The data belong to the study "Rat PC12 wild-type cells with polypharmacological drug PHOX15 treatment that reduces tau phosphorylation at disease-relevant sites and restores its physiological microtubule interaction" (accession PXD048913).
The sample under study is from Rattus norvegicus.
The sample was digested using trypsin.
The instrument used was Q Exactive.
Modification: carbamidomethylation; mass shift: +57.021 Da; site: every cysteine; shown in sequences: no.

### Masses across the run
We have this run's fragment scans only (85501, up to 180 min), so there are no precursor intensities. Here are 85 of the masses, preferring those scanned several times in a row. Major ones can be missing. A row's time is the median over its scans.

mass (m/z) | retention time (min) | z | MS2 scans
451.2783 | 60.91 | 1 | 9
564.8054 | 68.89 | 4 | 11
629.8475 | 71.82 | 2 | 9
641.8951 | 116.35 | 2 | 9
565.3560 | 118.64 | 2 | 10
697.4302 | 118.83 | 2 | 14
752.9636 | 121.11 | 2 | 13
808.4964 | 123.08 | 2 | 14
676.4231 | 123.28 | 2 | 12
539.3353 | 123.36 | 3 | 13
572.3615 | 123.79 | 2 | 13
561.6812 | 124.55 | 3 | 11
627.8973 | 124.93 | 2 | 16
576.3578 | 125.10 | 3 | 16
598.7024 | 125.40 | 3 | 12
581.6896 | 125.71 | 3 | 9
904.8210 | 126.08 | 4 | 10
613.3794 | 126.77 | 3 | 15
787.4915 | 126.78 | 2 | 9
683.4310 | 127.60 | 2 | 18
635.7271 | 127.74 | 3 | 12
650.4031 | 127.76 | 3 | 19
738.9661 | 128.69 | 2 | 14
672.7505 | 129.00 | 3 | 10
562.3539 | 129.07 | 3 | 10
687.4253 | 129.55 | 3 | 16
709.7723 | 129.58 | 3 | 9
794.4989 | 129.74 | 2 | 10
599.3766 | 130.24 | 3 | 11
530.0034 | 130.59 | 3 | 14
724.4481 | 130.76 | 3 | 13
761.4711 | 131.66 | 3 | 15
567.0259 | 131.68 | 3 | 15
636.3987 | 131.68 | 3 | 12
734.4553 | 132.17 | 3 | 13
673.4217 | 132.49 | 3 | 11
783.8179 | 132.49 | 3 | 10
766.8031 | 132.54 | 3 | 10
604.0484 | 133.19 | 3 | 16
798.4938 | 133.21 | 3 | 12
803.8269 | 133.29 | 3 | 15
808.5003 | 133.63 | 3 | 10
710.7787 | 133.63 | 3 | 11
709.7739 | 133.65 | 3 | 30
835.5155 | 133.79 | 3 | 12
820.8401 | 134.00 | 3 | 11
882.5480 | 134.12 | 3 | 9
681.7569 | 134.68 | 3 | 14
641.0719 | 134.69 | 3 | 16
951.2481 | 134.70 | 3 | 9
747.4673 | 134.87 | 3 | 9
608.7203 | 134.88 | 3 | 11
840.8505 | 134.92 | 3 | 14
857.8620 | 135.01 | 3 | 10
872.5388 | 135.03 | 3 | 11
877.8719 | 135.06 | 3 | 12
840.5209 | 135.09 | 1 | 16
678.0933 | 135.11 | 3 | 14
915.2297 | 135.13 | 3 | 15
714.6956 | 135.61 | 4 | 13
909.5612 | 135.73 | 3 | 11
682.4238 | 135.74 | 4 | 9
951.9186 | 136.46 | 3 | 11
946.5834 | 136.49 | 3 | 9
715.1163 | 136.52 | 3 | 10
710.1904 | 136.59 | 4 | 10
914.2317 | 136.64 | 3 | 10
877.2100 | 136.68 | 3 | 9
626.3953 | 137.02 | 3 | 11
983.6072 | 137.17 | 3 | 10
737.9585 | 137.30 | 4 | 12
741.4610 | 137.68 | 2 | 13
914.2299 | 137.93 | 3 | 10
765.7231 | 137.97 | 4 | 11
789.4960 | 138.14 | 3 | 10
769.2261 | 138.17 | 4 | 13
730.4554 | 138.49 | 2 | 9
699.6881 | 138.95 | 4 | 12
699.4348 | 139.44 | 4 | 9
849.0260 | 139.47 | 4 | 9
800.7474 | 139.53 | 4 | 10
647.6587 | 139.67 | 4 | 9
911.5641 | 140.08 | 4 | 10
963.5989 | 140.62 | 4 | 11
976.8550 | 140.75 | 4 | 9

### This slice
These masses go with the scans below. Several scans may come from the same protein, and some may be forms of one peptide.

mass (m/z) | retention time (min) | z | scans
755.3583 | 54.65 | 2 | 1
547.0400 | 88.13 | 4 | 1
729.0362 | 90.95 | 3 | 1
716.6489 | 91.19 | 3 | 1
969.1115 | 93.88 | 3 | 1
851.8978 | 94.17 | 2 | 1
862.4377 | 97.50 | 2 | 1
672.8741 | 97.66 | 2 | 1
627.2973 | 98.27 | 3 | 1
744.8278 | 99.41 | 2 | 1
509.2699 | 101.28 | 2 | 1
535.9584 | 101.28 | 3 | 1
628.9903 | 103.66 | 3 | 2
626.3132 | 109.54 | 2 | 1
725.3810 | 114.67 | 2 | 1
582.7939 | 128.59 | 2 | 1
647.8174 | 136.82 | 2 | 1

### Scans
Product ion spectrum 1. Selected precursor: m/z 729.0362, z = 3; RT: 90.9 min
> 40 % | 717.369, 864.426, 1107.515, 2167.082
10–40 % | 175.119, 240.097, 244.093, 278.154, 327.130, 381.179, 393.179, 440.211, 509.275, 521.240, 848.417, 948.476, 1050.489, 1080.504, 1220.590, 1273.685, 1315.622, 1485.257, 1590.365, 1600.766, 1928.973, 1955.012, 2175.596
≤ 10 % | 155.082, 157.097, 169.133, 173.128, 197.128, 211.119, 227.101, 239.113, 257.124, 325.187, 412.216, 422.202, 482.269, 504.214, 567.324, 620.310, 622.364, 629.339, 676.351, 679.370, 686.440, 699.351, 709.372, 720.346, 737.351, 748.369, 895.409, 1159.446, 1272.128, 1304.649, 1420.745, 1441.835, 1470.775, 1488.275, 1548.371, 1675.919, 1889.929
Identified fragments: {"y2 +MK": 278.154, "y3 +D": 393.179, "y4 +Q": 521.240, "y5 +V": 620.310, "y6 +P": 717.369, "y7 +F": 864.426, "y9 +GE": 1050.489, "y10 +G": 1107.515, "y11 +L": 1220.590, "y15": 1600.766, "y18 +SIK": 1928.973, "b2 +QQ": 257.124, "y4-NH3": 504.214, "y6-H2O": 699.351, "b2-H2O": 239.113, "b2-NH3": 240.097, "b3-NH3": 327.130, "b4-NH3": 440.211, "b5-H2O": 567.324, "b9-NH3": 948.476, "b13-NH3": 1304.649, "b18-H2O": 1889.929, "internal PG": 155.082, "internal PV-CO": 169.133, "internal PV": 197.128, "internal PE": 227.101, "internal QD": 244.093, "internal PVQ": 325.187, "internal PGPE": 381.179}
Putative peptide: QQSIKPGPELGGEFPVQDMK, 0.99
Source protein: MAP kinase-activating death domain protein (Madd, O08873)

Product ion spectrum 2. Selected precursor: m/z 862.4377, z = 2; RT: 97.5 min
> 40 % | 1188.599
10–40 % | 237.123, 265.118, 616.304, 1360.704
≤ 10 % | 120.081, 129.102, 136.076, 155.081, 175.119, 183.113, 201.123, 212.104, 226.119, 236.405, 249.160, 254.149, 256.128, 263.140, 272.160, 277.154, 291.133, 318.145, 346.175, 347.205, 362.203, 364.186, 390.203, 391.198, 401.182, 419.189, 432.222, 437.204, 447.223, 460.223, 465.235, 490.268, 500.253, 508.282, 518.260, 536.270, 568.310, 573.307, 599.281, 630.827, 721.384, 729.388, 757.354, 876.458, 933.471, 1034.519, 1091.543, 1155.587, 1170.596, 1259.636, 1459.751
Identified fragments: {"y1 +R": 175.119, "y3 +TA": 347.205, "y6 +PGD": 616.304, "y7 +L": 729.388, "y8 +F": 876.458, "y9 +G": 933.471, "y10 +T": 1034.519, "y11 +G": 1091.543, "y12 +P": 1188.599, "y13 +A": 1259.636, "y15 +VT": 1459.751, "b2 +TY": 265.118, "b3 +V": 364.186, "b4 +T": 465.235, "b5 +A": 536.270, "y6-NH3": 599.281, "y12-H2O": 1170.596, "b3-H2O": 346.175, "b4-H2O": 447.223, "b5-H2O": 518.260, "a2": 237.123, "internal PG": 155.081, "internal VT-H2O": 183.113, "internal VT": 201.123, "internal APG": 226.119, "internal VTA-H2O": 254.149, "internal PGT": 256.128, "internal YV": 263.140, "internal VTA": 272.160, "immonium F": 120.081, "immonium Y": 136.076}
Putative peptide: TYVTAPGTGFLPGDTAR, 0.99
Source protein: tRNA N6-adenosine threonylcarbamoyltransferase (Osgep, Q9WVS2)

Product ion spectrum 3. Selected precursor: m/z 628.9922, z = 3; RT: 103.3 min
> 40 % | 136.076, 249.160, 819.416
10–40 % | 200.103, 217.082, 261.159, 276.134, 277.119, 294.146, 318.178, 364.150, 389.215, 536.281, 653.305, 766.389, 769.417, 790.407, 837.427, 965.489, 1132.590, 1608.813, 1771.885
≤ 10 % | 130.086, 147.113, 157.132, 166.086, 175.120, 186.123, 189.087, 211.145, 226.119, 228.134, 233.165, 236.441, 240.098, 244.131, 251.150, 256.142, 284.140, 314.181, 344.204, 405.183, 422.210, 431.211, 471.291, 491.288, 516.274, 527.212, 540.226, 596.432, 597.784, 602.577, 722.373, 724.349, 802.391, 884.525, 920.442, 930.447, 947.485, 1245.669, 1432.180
Identified fragments: {"y1 +K": 147.113, "y2 +N": 261.159, "y3 +G": 318.178, "y4 +A": 389.215, "y5 +F": 536.281, "y6 +W": 722.373, "y7 +P": 819.416, "y8 +Q": 947.485, "y10 +GK": 1132.590, "y11 +L": 1245.669, "y14 +SEF": 1608.813, "y15 +Y": 1771.885, "y1-NH3": 130.086, "y2-NH3": 244.131, "y7-NH3": 802.391, "y8-NH3": 930.447, "a2": 249.160, "internal GK": 186.123, "internal SE-CO": 189.087, "internal SE": 217.082, "internal QP": 226.119, "internal FAG": 276.134, "internal EF": 277.119, "internal PW": 284.140, "internal GKQ": 314.181, "internal SEF": 364.150, "internal PWF": 431.211, "internal YSEF": 527.212, "immonium Y": 136.076}
Putative peptide: LYSEFLGKQPWFAGNK, 0.99
Source protein: Glutathione S-transferase Mu 2 (Gstm2, P08010)

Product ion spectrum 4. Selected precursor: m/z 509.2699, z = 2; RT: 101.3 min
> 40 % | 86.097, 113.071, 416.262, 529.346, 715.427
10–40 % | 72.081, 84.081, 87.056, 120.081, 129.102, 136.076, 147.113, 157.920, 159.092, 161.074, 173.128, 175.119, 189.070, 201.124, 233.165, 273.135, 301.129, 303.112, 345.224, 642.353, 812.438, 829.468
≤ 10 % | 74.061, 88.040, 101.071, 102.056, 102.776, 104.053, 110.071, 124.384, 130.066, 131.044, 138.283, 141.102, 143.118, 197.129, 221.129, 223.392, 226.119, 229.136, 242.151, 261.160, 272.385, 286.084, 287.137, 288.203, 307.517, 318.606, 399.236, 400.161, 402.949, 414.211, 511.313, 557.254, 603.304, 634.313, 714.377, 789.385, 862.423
Identified fragments: {"y1 +R": 175.119, "y2 +L": 288.203, "y3 +G": 345.224, "y4 +A": 416.262, "y5 +I": 529.346, "y6 +W": 715.427, "y7 +N": 829.468, "b2 +GM": 189.070, "b3 +N": 303.112, "y4-NH3": 399.236, "y7-NH3": 812.438, "b3-NH3": 286.084, "a2": 161.074, "internal IAG": 242.151, "internal NW-CO": 273.135, "internal NW": 301.129, "internal NWI": 414.211, "immonium L/I": 86.097, "immonium N": 87.056, "immonium M": 104.053, "immonium W": 159.092}
Putative peptide: GMNWIAGLR, 0.99
Source protein: tRNA (34-2'-O)-methyltransferase regulator WDR6 (Wdr6, Q5XFW6)

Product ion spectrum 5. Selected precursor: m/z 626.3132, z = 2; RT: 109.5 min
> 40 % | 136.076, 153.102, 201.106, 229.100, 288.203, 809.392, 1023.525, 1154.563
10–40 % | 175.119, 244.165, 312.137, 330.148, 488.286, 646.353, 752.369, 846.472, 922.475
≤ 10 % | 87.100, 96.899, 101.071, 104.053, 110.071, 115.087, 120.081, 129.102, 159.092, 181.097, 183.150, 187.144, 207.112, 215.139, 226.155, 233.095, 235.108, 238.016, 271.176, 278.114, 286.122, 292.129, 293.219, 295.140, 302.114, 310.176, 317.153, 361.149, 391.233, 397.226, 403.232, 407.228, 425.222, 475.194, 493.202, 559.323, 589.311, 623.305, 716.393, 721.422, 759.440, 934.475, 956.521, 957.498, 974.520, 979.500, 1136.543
Identified fragments: {"y1 +R": 175.119, "y2 +I": 288.203, "y3 +D": 403.232, "y4 +W": 589.311, "y5 +Y": 752.369, "y6 +G": 809.392, "y7 +L": 922.475, "y8 +T": 1023.525, "y9 +M": 1154.563, "b2 +PM": 229.100, "b3 +T": 330.148, "y2-NH3": 271.176, "y9-H2O": 1136.543, "b3-H2O": 312.137, "b4-H2O": 425.222, "a2": 201.106, "internal TL-CO": 187.144, "internal TL": 215.139, "internal MT": 233.095, "internal WD": 302.114, "immonium M": 104.053, "immonium Y": 136.076, "immonium W": 159.092}
Putative peptide: PMTLGYWDIR, 0.99
Source protein: Glutathione S-transferase Mu 2 (Gstm2, P08010) (or a close relative)

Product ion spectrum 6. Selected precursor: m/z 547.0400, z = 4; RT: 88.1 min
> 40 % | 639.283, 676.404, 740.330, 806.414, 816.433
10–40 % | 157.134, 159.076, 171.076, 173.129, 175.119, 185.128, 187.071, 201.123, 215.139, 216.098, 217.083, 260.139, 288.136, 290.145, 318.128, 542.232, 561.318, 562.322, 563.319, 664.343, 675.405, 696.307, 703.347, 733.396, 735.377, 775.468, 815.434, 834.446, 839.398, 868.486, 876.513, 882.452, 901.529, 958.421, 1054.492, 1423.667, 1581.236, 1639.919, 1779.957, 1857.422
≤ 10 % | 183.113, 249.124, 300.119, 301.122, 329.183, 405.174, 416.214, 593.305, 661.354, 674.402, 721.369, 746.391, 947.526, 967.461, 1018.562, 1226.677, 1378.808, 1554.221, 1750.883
Identified fragments: {"y1 +R": 175.119, "y2 +D": 290.145, "y3 +D": 405.174, "y4 +H": 542.232, "y5 +P": 639.283, "y6 +T": 740.330, "y7 +V": 839.398, "y8 +Q": 967.461, "y9 +S": 1054.492, "b2 +LS": 201.123, "b8": 733.396, "b9 +T": 834.446, "b10 +L": 947.526, "b11 +A": 1018.562, "b2-H2O": 183.113, "b9-H2O": 816.433, "a2": 173.129, "internal LSQ": 329.183, "internal SQVT": 416.214}
Putative peptide: LSLHGPGATLALSQVTPHDDR, 0.99
Source protein: Cell surface glycoprotein MUC18 (Mcam, Q9EPF2)

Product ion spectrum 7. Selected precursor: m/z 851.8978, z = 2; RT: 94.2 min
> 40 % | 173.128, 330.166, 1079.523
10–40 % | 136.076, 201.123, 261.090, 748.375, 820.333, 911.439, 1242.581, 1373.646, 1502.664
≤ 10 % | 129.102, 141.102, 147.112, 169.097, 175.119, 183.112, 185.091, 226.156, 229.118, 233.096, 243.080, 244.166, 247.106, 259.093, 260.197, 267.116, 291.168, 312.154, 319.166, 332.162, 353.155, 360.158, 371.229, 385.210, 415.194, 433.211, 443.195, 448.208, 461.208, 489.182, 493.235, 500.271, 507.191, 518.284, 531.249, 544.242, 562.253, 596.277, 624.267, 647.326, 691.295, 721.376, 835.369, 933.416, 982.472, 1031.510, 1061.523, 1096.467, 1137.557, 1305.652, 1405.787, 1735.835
Identified fragments: {"y1 +K": 147.112, "y2 +L": 260.197, "y4 +EE": 518.284, "y5 +E": 647.326, "y6 +T": 748.375, "y7 +Y": 911.439, "y8 +A": 982.472, "y9 +P": 1079.523, "y10 +Y": 1242.581, "y11 +M": 1373.646, "y12 +E": 1502.664, "b2 +TV": 201.123, "b3 +E": 330.166, "b4 +M": 461.208, "b5 +Y": 624.267, "y1-H2O": 129.102, "y3-H2O": 371.229, "y4-H2O": 500.271, "y9-H2O": 1061.523, "b2-H2O": 183.112, "b3-H2O": 312.154, "b4-H2O": 443.195, "a2": 173.128, "a4": 433.211, "a5": 596.277, "internal PA-CO": 141.102, "internal PA": 169.097, "internal VE": 229.118, "internal EM-CO": 233.096, "internal EM-H2O": 243.080, "internal EE": 259.093, "internal EM": 261.090, "internal YPA": 332.162, "internal VEM": 360.158, "internal TEEE": 489.182, "internal PAYTE": 562.253, "internal PAYTEE": 691.295, "immonium Y": 136.076}
Putative peptide: TVEMYPAYTEEELK, 0.99
Source protein: Nucleobindin-1 (Nucb1, Q63083)

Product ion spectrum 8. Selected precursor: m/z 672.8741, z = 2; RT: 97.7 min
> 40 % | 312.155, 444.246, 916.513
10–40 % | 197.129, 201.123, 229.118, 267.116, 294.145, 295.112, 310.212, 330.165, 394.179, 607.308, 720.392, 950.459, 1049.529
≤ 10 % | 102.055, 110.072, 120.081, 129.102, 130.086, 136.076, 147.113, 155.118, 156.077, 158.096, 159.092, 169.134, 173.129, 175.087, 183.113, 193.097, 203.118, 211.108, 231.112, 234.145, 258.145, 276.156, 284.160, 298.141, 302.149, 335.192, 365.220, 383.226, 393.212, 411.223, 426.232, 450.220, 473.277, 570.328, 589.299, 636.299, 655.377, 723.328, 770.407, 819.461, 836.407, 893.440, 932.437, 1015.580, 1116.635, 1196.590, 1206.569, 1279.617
Identified fragments: {"y1 +K": 147.113, "y2 +E": 276.156, "y4 +PA": 444.246, "y5 +Y": 607.308, "y6 +L": 720.392, "y7 +V": 819.461, "y8 +P": 916.513, "y9 +V": 1015.580, "y10 +T": 1116.635, "b2 +EV": 229.118, "b3 +T": 330.165, "y1-H2O": 129.102, "y1-NH3": 130.086, "y2-H2O": 258.145, "y4-H2O": 426.232, "y5-H2O": 589.299, "b2-H2O": 211.108, "b3-H2O": 312.155, "b4-H2O": 411.223, "a1": 102.055, "a2": 201.123, "internal VP-CO": 169.134, "internal VP": 197.129, "internal PAE": 298.141, "internal PVL": 310.212, "internal PVLY": 473.277, "internal PVLYP": 570.328, "immonium Y": 136.076}
Putative peptide: EVTVPVLYPAEK, 0.99
Source protein: Cell surface glycoprotein MUC18 (Mcam, Q9EPF2)
Likely co-fragmented peptide: M(ox)FVGGLSWDTSK (2+), giving y2 234.145, b2 295.112, y3 335.192, b3 394.179, y4 450.220, y5 636.299, y6 723.328, y8 893.440, y9 950.459, y10 1049.529, y11 1196.590

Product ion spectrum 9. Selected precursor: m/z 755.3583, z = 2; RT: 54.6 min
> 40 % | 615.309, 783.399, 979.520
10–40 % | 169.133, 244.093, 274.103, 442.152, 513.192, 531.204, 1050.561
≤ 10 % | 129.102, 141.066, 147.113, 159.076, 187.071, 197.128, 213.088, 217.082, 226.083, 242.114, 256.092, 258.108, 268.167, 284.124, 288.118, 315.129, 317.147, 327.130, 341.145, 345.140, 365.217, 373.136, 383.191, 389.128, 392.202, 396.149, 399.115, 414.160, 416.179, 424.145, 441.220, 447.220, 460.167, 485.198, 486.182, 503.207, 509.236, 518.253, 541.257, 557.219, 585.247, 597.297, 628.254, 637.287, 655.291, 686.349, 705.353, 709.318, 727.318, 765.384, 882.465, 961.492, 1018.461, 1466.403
Identified fragments: {"y1 +K": 147.113, "y4 +GDQ": 447.220, "y5 +A": 518.253, "y6 +P": 615.309, "y7 +A": 686.349, "y8 +P": 783.399, "y8++": 392.202, "y9 +V": 882.465, "y10 +P": 979.520, "y11 +A": 1050.561, "b2 +AD": 187.071, "b3 +T": 288.118, "b4 +G": 345.140, "b5 +D": 460.167, "b6 +A": 531.204, "b7 +P": 628.254, "b8 +V": 727.318, "y1-H2O": 129.102, "y6-H2O": 597.297, "y8-H2O": 765.384, "y8-H2O++": 383.191, "b4-H2O": 327.130, "b5-H2O": 442.152, "b6-H2O": 513.192, "b8-H2O": 709.318, "a2": 159.076, "a4": 317.147, "a6": 503.207, "internal PV-CO": 169.133, "internal PV": 197.128, "internal DT": 217.082, "internal DQ": 244.093, "internal DTG-H2O": 256.092, "internal APV": 268.167, "internal DTG": 274.103, "internal DAP": 284.124, "internal GDAP": 341.145, "internal APVP": 365.217, "internal DTGD": 389.128, "internal PAPAGD": 509.236}
Putative peptide: ADTGDAPVPAPAGDQK, 0.90
Source protein: Nucleobindin-1 (Nucb1, Q63083)

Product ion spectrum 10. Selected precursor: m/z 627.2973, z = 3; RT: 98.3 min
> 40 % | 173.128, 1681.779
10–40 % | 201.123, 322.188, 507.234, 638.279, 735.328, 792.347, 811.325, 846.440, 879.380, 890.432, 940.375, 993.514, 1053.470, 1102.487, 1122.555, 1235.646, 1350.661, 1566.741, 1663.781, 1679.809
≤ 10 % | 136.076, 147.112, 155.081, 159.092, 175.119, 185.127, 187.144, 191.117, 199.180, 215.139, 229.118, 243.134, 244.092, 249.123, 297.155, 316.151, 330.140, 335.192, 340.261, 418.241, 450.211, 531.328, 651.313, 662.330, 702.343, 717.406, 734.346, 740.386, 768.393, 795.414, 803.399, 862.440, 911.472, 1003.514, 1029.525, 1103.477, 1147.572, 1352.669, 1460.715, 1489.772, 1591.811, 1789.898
Identified fragments: {"y1 +K": 147.112, "y3 +RD": 418.241, "y4 +L": 531.328, "y5 +W": 717.406, "y6 +E": 846.440, "y7 +F": 993.514, "y8 +E": 1122.555, "y9 +L": 1235.646, "y10 +D": 1350.661, "y13 +SNQ": 1679.809, "y11-H2O": 1460.715, "immonium W": 159.092}
Putative peptide: AESNQDLEFEWLRDK, 0.99
Source protein: Cell surface glycoprotein MUC18 (Mcam, Q9EPF2)

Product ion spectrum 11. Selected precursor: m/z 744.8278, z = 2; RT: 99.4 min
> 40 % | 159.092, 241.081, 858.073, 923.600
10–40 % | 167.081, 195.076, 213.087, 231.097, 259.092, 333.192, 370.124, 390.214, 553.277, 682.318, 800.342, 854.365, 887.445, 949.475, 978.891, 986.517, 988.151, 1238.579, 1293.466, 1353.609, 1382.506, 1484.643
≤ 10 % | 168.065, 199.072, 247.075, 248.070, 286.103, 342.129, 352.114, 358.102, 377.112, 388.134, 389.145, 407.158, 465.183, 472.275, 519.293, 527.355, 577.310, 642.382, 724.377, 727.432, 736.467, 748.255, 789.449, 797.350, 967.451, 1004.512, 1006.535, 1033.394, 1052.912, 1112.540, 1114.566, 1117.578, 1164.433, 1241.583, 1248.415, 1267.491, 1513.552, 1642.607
Identified fragments: {"y5": 527.355, "y6 +D": 642.382, "y7 +F": 789.449, "y8 +C": 949.475, "y9 +Y": 1112.540, "y10 +E": 1241.583, "b2 +SC": 248.070, "b3 +E": 377.112}
Putative peptide: SCEYCFDGPLLK, 0.90
Source protein: Serine/threonine-protein kinase Chk2 (Chek2, A6J285)
Likely co-fragmented peptide: SGGSSQVYFMTLGR (2+), giving y5 577.310, y6 724.377, y7 887.445, y8 986.517, y9 1114.566

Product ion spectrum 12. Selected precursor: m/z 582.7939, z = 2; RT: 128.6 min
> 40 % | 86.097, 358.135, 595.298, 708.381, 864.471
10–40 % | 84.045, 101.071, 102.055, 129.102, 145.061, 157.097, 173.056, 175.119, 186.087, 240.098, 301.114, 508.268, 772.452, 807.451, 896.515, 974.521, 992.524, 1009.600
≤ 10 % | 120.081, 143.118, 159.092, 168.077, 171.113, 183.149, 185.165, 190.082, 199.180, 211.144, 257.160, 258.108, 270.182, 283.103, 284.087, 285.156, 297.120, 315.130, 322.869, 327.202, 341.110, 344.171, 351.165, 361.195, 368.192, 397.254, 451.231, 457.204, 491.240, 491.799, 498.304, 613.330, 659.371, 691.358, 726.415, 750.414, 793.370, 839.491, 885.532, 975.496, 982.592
Identified fragments: {"y1 +R": 175.119, "y2 +W": 361.195, "y3 +F": 508.268, "y4 +S": 595.298, "y5 +L": 708.381, "y6 +V": 807.451, "y7 +G": 864.471, "y8 +Q": 992.524, "b1 +(carb)-E": 173.056, "b2 +Q": 301.114, "b3 +G": 358.135, "b4 +V": 457.204, "y2-NH3": 344.171, "y3-NH3": 491.240, "y5-NH3": 691.358, "y8-H2O": 974.521, "y8-NH3": 975.496, "b2-H2O": 283.103, "b2-NH3": 284.087, "b3-NH3": 341.110, "a1": 145.061, "internal GV-CO": 129.102, "internal GV": 157.097, "internal QG": 186.087, "internal GVL": 270.182, "internal QGV": 285.156, "immonium E-H2O": 84.045, "immonium L/I": 86.097, "immonium Q": 101.071, "immonium E": 102.055, "immonium F": 120.081, "immonium W": 159.092}
Putative peptide: (carb)-EQGVLSFWR, 0.90
Source protein: ADP/ATP translocase 2 (Slc25a5, Q09073)

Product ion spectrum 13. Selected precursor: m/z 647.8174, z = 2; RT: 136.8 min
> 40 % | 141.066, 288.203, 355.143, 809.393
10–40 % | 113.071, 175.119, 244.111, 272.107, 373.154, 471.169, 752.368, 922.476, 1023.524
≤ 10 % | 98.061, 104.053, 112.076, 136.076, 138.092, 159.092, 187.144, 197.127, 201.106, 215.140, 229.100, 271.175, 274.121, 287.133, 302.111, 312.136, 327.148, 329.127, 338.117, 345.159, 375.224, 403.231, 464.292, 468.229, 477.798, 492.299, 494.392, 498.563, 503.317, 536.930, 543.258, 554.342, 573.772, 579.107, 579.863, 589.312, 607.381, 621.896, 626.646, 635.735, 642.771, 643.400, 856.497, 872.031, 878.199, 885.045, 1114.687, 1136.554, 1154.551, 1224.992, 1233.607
Relative to scan 5, this peptide measures about 43.01 Da heavier. Recurring here: that scan's y2, y3, y4, y5, y6, y7, y8 and y9. Shifted by that mass: that scan's b2 to 272.107, b3 to 373.154.
Identified fragments: {"y1 +R": 175.119, "y2 +I": 288.203, "y3 +D": 403.231, "y4 +W": 589.312, "y5 +Y": 752.368, "y6 +G": 809.393, "y7 +L": 922.476, "y8 +T": 1023.524, "y9 +M": 1154.551, "b1 +(carb)-P": 141.066, "b2 +M": 272.107, "b3 +T": 373.154, "b5 +LG": 543.258, "y2-NH3": 271.175, "y9-H2O": 1136.554, "b3-H2O": 355.143, "b4-H2O": 468.229, "a1": 113.071, "a2": 244.111, "a3": 345.159, "internal TL-CO": 187.144, "internal TL-H2O": 197.127, "internal TL": 215.140, "internal WD-CO": 274.121, "internal WD": 302.111, "immonium M": 104.053, "immonium Y": 136.076, "immonium W": 159.092}
Putative peptide: (carb)-PMTLGYWDIR, 0.85
Source protein: Glutathione S-transferase Mu 2 (Gstm2, P08010) (or a close relative)

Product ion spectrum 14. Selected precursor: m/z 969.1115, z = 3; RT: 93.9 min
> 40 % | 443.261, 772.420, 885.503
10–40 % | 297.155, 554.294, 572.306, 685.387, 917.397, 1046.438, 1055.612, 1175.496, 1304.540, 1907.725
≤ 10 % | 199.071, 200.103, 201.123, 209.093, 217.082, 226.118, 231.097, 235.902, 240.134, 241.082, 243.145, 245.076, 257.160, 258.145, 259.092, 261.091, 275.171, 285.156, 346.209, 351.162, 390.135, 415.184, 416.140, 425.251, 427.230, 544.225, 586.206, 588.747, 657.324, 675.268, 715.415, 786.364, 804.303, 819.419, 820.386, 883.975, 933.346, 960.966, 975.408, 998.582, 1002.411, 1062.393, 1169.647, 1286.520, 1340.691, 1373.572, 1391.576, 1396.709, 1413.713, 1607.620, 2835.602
Identified fragments: {"y2 +QK": 275.171, "y3 +A": 346.209, "y4 +P": 443.261, "y5 +E": 572.306, "y6 +L": 685.387, "y7 +S": 772.420, "y8 +L": 885.503, "y9 +L": 998.582, "y10 +G": 1055.612, "y11 +N": 1169.647, "y13 +DE": 1413.713, "b2 +KN": 243.145, "b4 +PS": 427.230, "b6 +TE": 657.324, "b7 +E": 786.364, "b8 +M": 917.397, "b9 +E": 1046.438, "b10 +E": 1175.496, "b11 +E": 1304.540, "b12 +S": 1391.576, "b14 +TD": 1607.620, "b17 +ENG": 1907.725, "y2-H2O": 257.160, "y2-NH3": 258.145, "y4-H2O": 425.251, "y5-H2O": 554.294, "y13-NH3": 1396.709, "b2-NH3": 226.118, "b11-H2O": 1286.520, "b12-H2O": 1373.572, "b18-NH3++": 1002.411, "internal ES-H2O": 199.071, "internal AQ": 200.103, "internal LS": 201.123, "internal ES": 217.082, "internal TE": 231.097, "internal EE-H2O": 241.082, "internal DE": 245.076, "internal EE": 259.092, "internal EM": 261.091, "internal NGL": 285.156, "internal PAQ": 297.155, "internal EEM": 390.135, "internal PSTE": 415.184, "internal DENG": 416.140, "internal PSTEE": 544.225, "internal PSTEEM": 675.268}
Putative peptide: KNPSTEEMEEESTDENGLLSLEPAQK, 0.99
Source protein: Cell surface glycoprotein MUC18 (Mcam, Q9EPF2)

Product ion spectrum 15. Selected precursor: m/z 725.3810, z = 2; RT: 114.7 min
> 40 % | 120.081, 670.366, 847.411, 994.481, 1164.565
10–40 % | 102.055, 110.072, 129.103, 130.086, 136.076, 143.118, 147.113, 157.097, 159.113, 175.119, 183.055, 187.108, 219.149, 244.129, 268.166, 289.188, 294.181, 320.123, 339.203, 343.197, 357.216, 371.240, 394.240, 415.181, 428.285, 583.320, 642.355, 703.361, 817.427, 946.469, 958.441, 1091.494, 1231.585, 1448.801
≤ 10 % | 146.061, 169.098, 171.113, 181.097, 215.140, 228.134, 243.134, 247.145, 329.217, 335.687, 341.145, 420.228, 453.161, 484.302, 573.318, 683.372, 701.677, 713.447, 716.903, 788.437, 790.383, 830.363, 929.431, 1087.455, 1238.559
Identified fragments: {"y1 +K": 147.113, "y3 +AA": 289.188, "y4 +M": 420.228, "y6 +PW": 703.361, "y7 +S": 790.383, "y8 +G": 847.411, "y9 +F": 994.481, "b2 +VS": 187.108, "b4 +VG": 343.197, "y1-H2O": 129.103, "y1-NH3": 130.086, "b2-H2O": 169.098, "b3-H2O": 268.166, "b7-H2O": 642.355, "a2": 159.113, "internal GI-CO": 143.118, "internal VG": 157.097, "internal GI": 171.113, "internal SVG": 244.129, "internal SVGI": 357.216, "internal PWM": 415.181, "immonium F": 120.081}
Putative peptide: VSVGIFGSPWMAAK, 0.99
Source protein: Cell surface glycoprotein MUC18 (Mcam, Q9EPF2)

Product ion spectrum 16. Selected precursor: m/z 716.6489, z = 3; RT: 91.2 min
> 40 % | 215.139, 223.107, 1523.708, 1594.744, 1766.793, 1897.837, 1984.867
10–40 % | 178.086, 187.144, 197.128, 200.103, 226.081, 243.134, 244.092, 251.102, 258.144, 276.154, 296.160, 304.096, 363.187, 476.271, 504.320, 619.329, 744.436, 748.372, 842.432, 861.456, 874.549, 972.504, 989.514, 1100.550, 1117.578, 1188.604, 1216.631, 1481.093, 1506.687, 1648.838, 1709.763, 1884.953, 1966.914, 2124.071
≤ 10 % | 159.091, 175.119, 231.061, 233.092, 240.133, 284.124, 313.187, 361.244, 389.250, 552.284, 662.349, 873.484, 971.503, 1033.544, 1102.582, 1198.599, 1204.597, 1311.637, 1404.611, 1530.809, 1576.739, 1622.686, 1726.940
Identified fragments: {"y2 +EK": 276.154, "y3 +S": 363.187, "y4 +L": 476.271, "y5 +W": 662.349, "y8 +RSQ": 1033.544, "y10 +YD": 1311.637, "y12 +PD": 1523.708, "y13 +A": 1594.744, "y14 +D": 1709.763, "y15 +G": 1766.793, "y16 +M": 1897.837, "y17 +S": 1984.867, "b2 +YS": 251.102, "y2-H2O": 258.144, "y12-NH3": 1506.687, "y13-H2O": 1576.739, "b2-H2O": 233.092, "a2": 223.107, "internal GDA": 244.092, "internal DAP": 284.124, "internal MGD": 304.096, "immonium W": 159.091}
Putative peptide: YSMGDAPDYDRSQWLSEK, 0.99
Source protein: Glutathione S-transferase Mu 2 (Gstm2, P08010)
Likely co-fragmented peptide: ELAQQIEEETIK (2+), giving b2 243.134, y3 361.244, y5 619.329, y6 748.372, y7 861.456, y8 989.514, y9 1117.578, y10 1188.604

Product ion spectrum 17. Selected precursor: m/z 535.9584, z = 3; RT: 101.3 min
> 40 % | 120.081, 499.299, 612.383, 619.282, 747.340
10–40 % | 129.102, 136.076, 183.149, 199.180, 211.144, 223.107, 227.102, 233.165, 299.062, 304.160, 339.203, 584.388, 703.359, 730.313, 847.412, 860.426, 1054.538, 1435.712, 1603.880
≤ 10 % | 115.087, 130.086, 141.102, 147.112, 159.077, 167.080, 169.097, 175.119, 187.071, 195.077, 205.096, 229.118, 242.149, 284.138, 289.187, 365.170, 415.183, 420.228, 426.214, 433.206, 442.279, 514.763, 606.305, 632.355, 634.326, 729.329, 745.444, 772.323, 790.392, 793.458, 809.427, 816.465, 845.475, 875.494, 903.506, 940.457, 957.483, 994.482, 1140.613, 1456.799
Relative to scan 15, this peptide measures about 156.11 Da heavier. The peaks in common include that scan's y1, y3, y4, y6, y7, y8 and y9. Shifted by that mass: that scan's b4 to 499.299 (b5 here).
Identified fragments: {"y1 +K": 147.112, "y3 +AA": 289.187, "y4 +M": 420.228, "y5 +W": 606.305, "y6 +P": 703.359, "y7 +S": 790.392, "y8 +G": 847.412, "y9 +F": 994.482, "b4": 442.279, "b5 +G": 499.299, "b6 +I": 612.383, "b8 +FG": 816.465, "b9 +S": 903.506, "y1-H2O": 129.102, "y1-NH3": 130.086, "b2-NH3++": 120.081, "a6": 584.388, "internal PWM": 415.183}
Putative peptide: RVSVGIFGSPWMAAK, 0.99
Source protein: Cell surface glycoprotein MUC18 (Mcam, Q9EPF2)

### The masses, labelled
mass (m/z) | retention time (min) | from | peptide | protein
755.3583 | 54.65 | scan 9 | ADTGDAPVPAPAGDQK | Nucb1
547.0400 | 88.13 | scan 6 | LSLHGPGATLALSQVTPHDDR | Mcam
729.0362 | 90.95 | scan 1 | QQSIKPGPELGGEFPVQDMK | Madd
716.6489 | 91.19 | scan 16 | YSMGDAPDYDRSQWLSEK | Gstm2
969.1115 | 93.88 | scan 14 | KNPSTEEMEEESTDENGLLSLEPAQK | Mcam
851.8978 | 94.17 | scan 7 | TVEMYPAYTEEELK | Nucb1
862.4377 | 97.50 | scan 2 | TYVTAPGTGFLPGDTAR | Osgep
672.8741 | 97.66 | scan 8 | EVTVPVLYPAEK | Mcam
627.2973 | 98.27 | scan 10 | AESNQDLEFEWLRDK | Mcam
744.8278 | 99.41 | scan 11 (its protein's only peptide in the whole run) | SCEYCFDGPLLK | Chek2 (rests on one peptide)
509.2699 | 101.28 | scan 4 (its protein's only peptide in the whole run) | GMNWIAGLR | Wdr6 (rests on one peptide)
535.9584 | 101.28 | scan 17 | RVSVGIFGSPWMAAK | Mcam
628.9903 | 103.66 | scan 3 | LYSEFLGKQPWFAGNK | Gstm2
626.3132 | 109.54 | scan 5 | PMTLGYWDIR | Gstm2 (or a close relative)
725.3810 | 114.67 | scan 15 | VSVGIFGSPWMAAK | Mcam
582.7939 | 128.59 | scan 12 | (carb)-EQGVLSFWR | Slc25a5
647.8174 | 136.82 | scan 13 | (carb)-PMTLGYWDIR | Gstm2 (or a close relative)

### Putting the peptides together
- Scans 3, 5, 13 and 16: 3 peptides of Glutathione S-transferase Mu 2 (Gstm2, P08010). These scans cover residues 2-11, 33-50 and 137-152 of its 218 residues. 1 of the peptides could also come from a close relative.
- Scans 6, 8, 10, 14, 15 and 17: 6 peptides of Cell surface glycoprotein MUC18 (Mcam, Q9EPF2). These scans cover residues 94-114, 242-253, 289-314, 369-383 and 424-438 of its 648 residues.
- Scans 7 and 9: 2 peptides of Nucleobindin-1 (Nucb1, Q63083). These scans cover residues 334-347 and 420-435 of its 459 residues.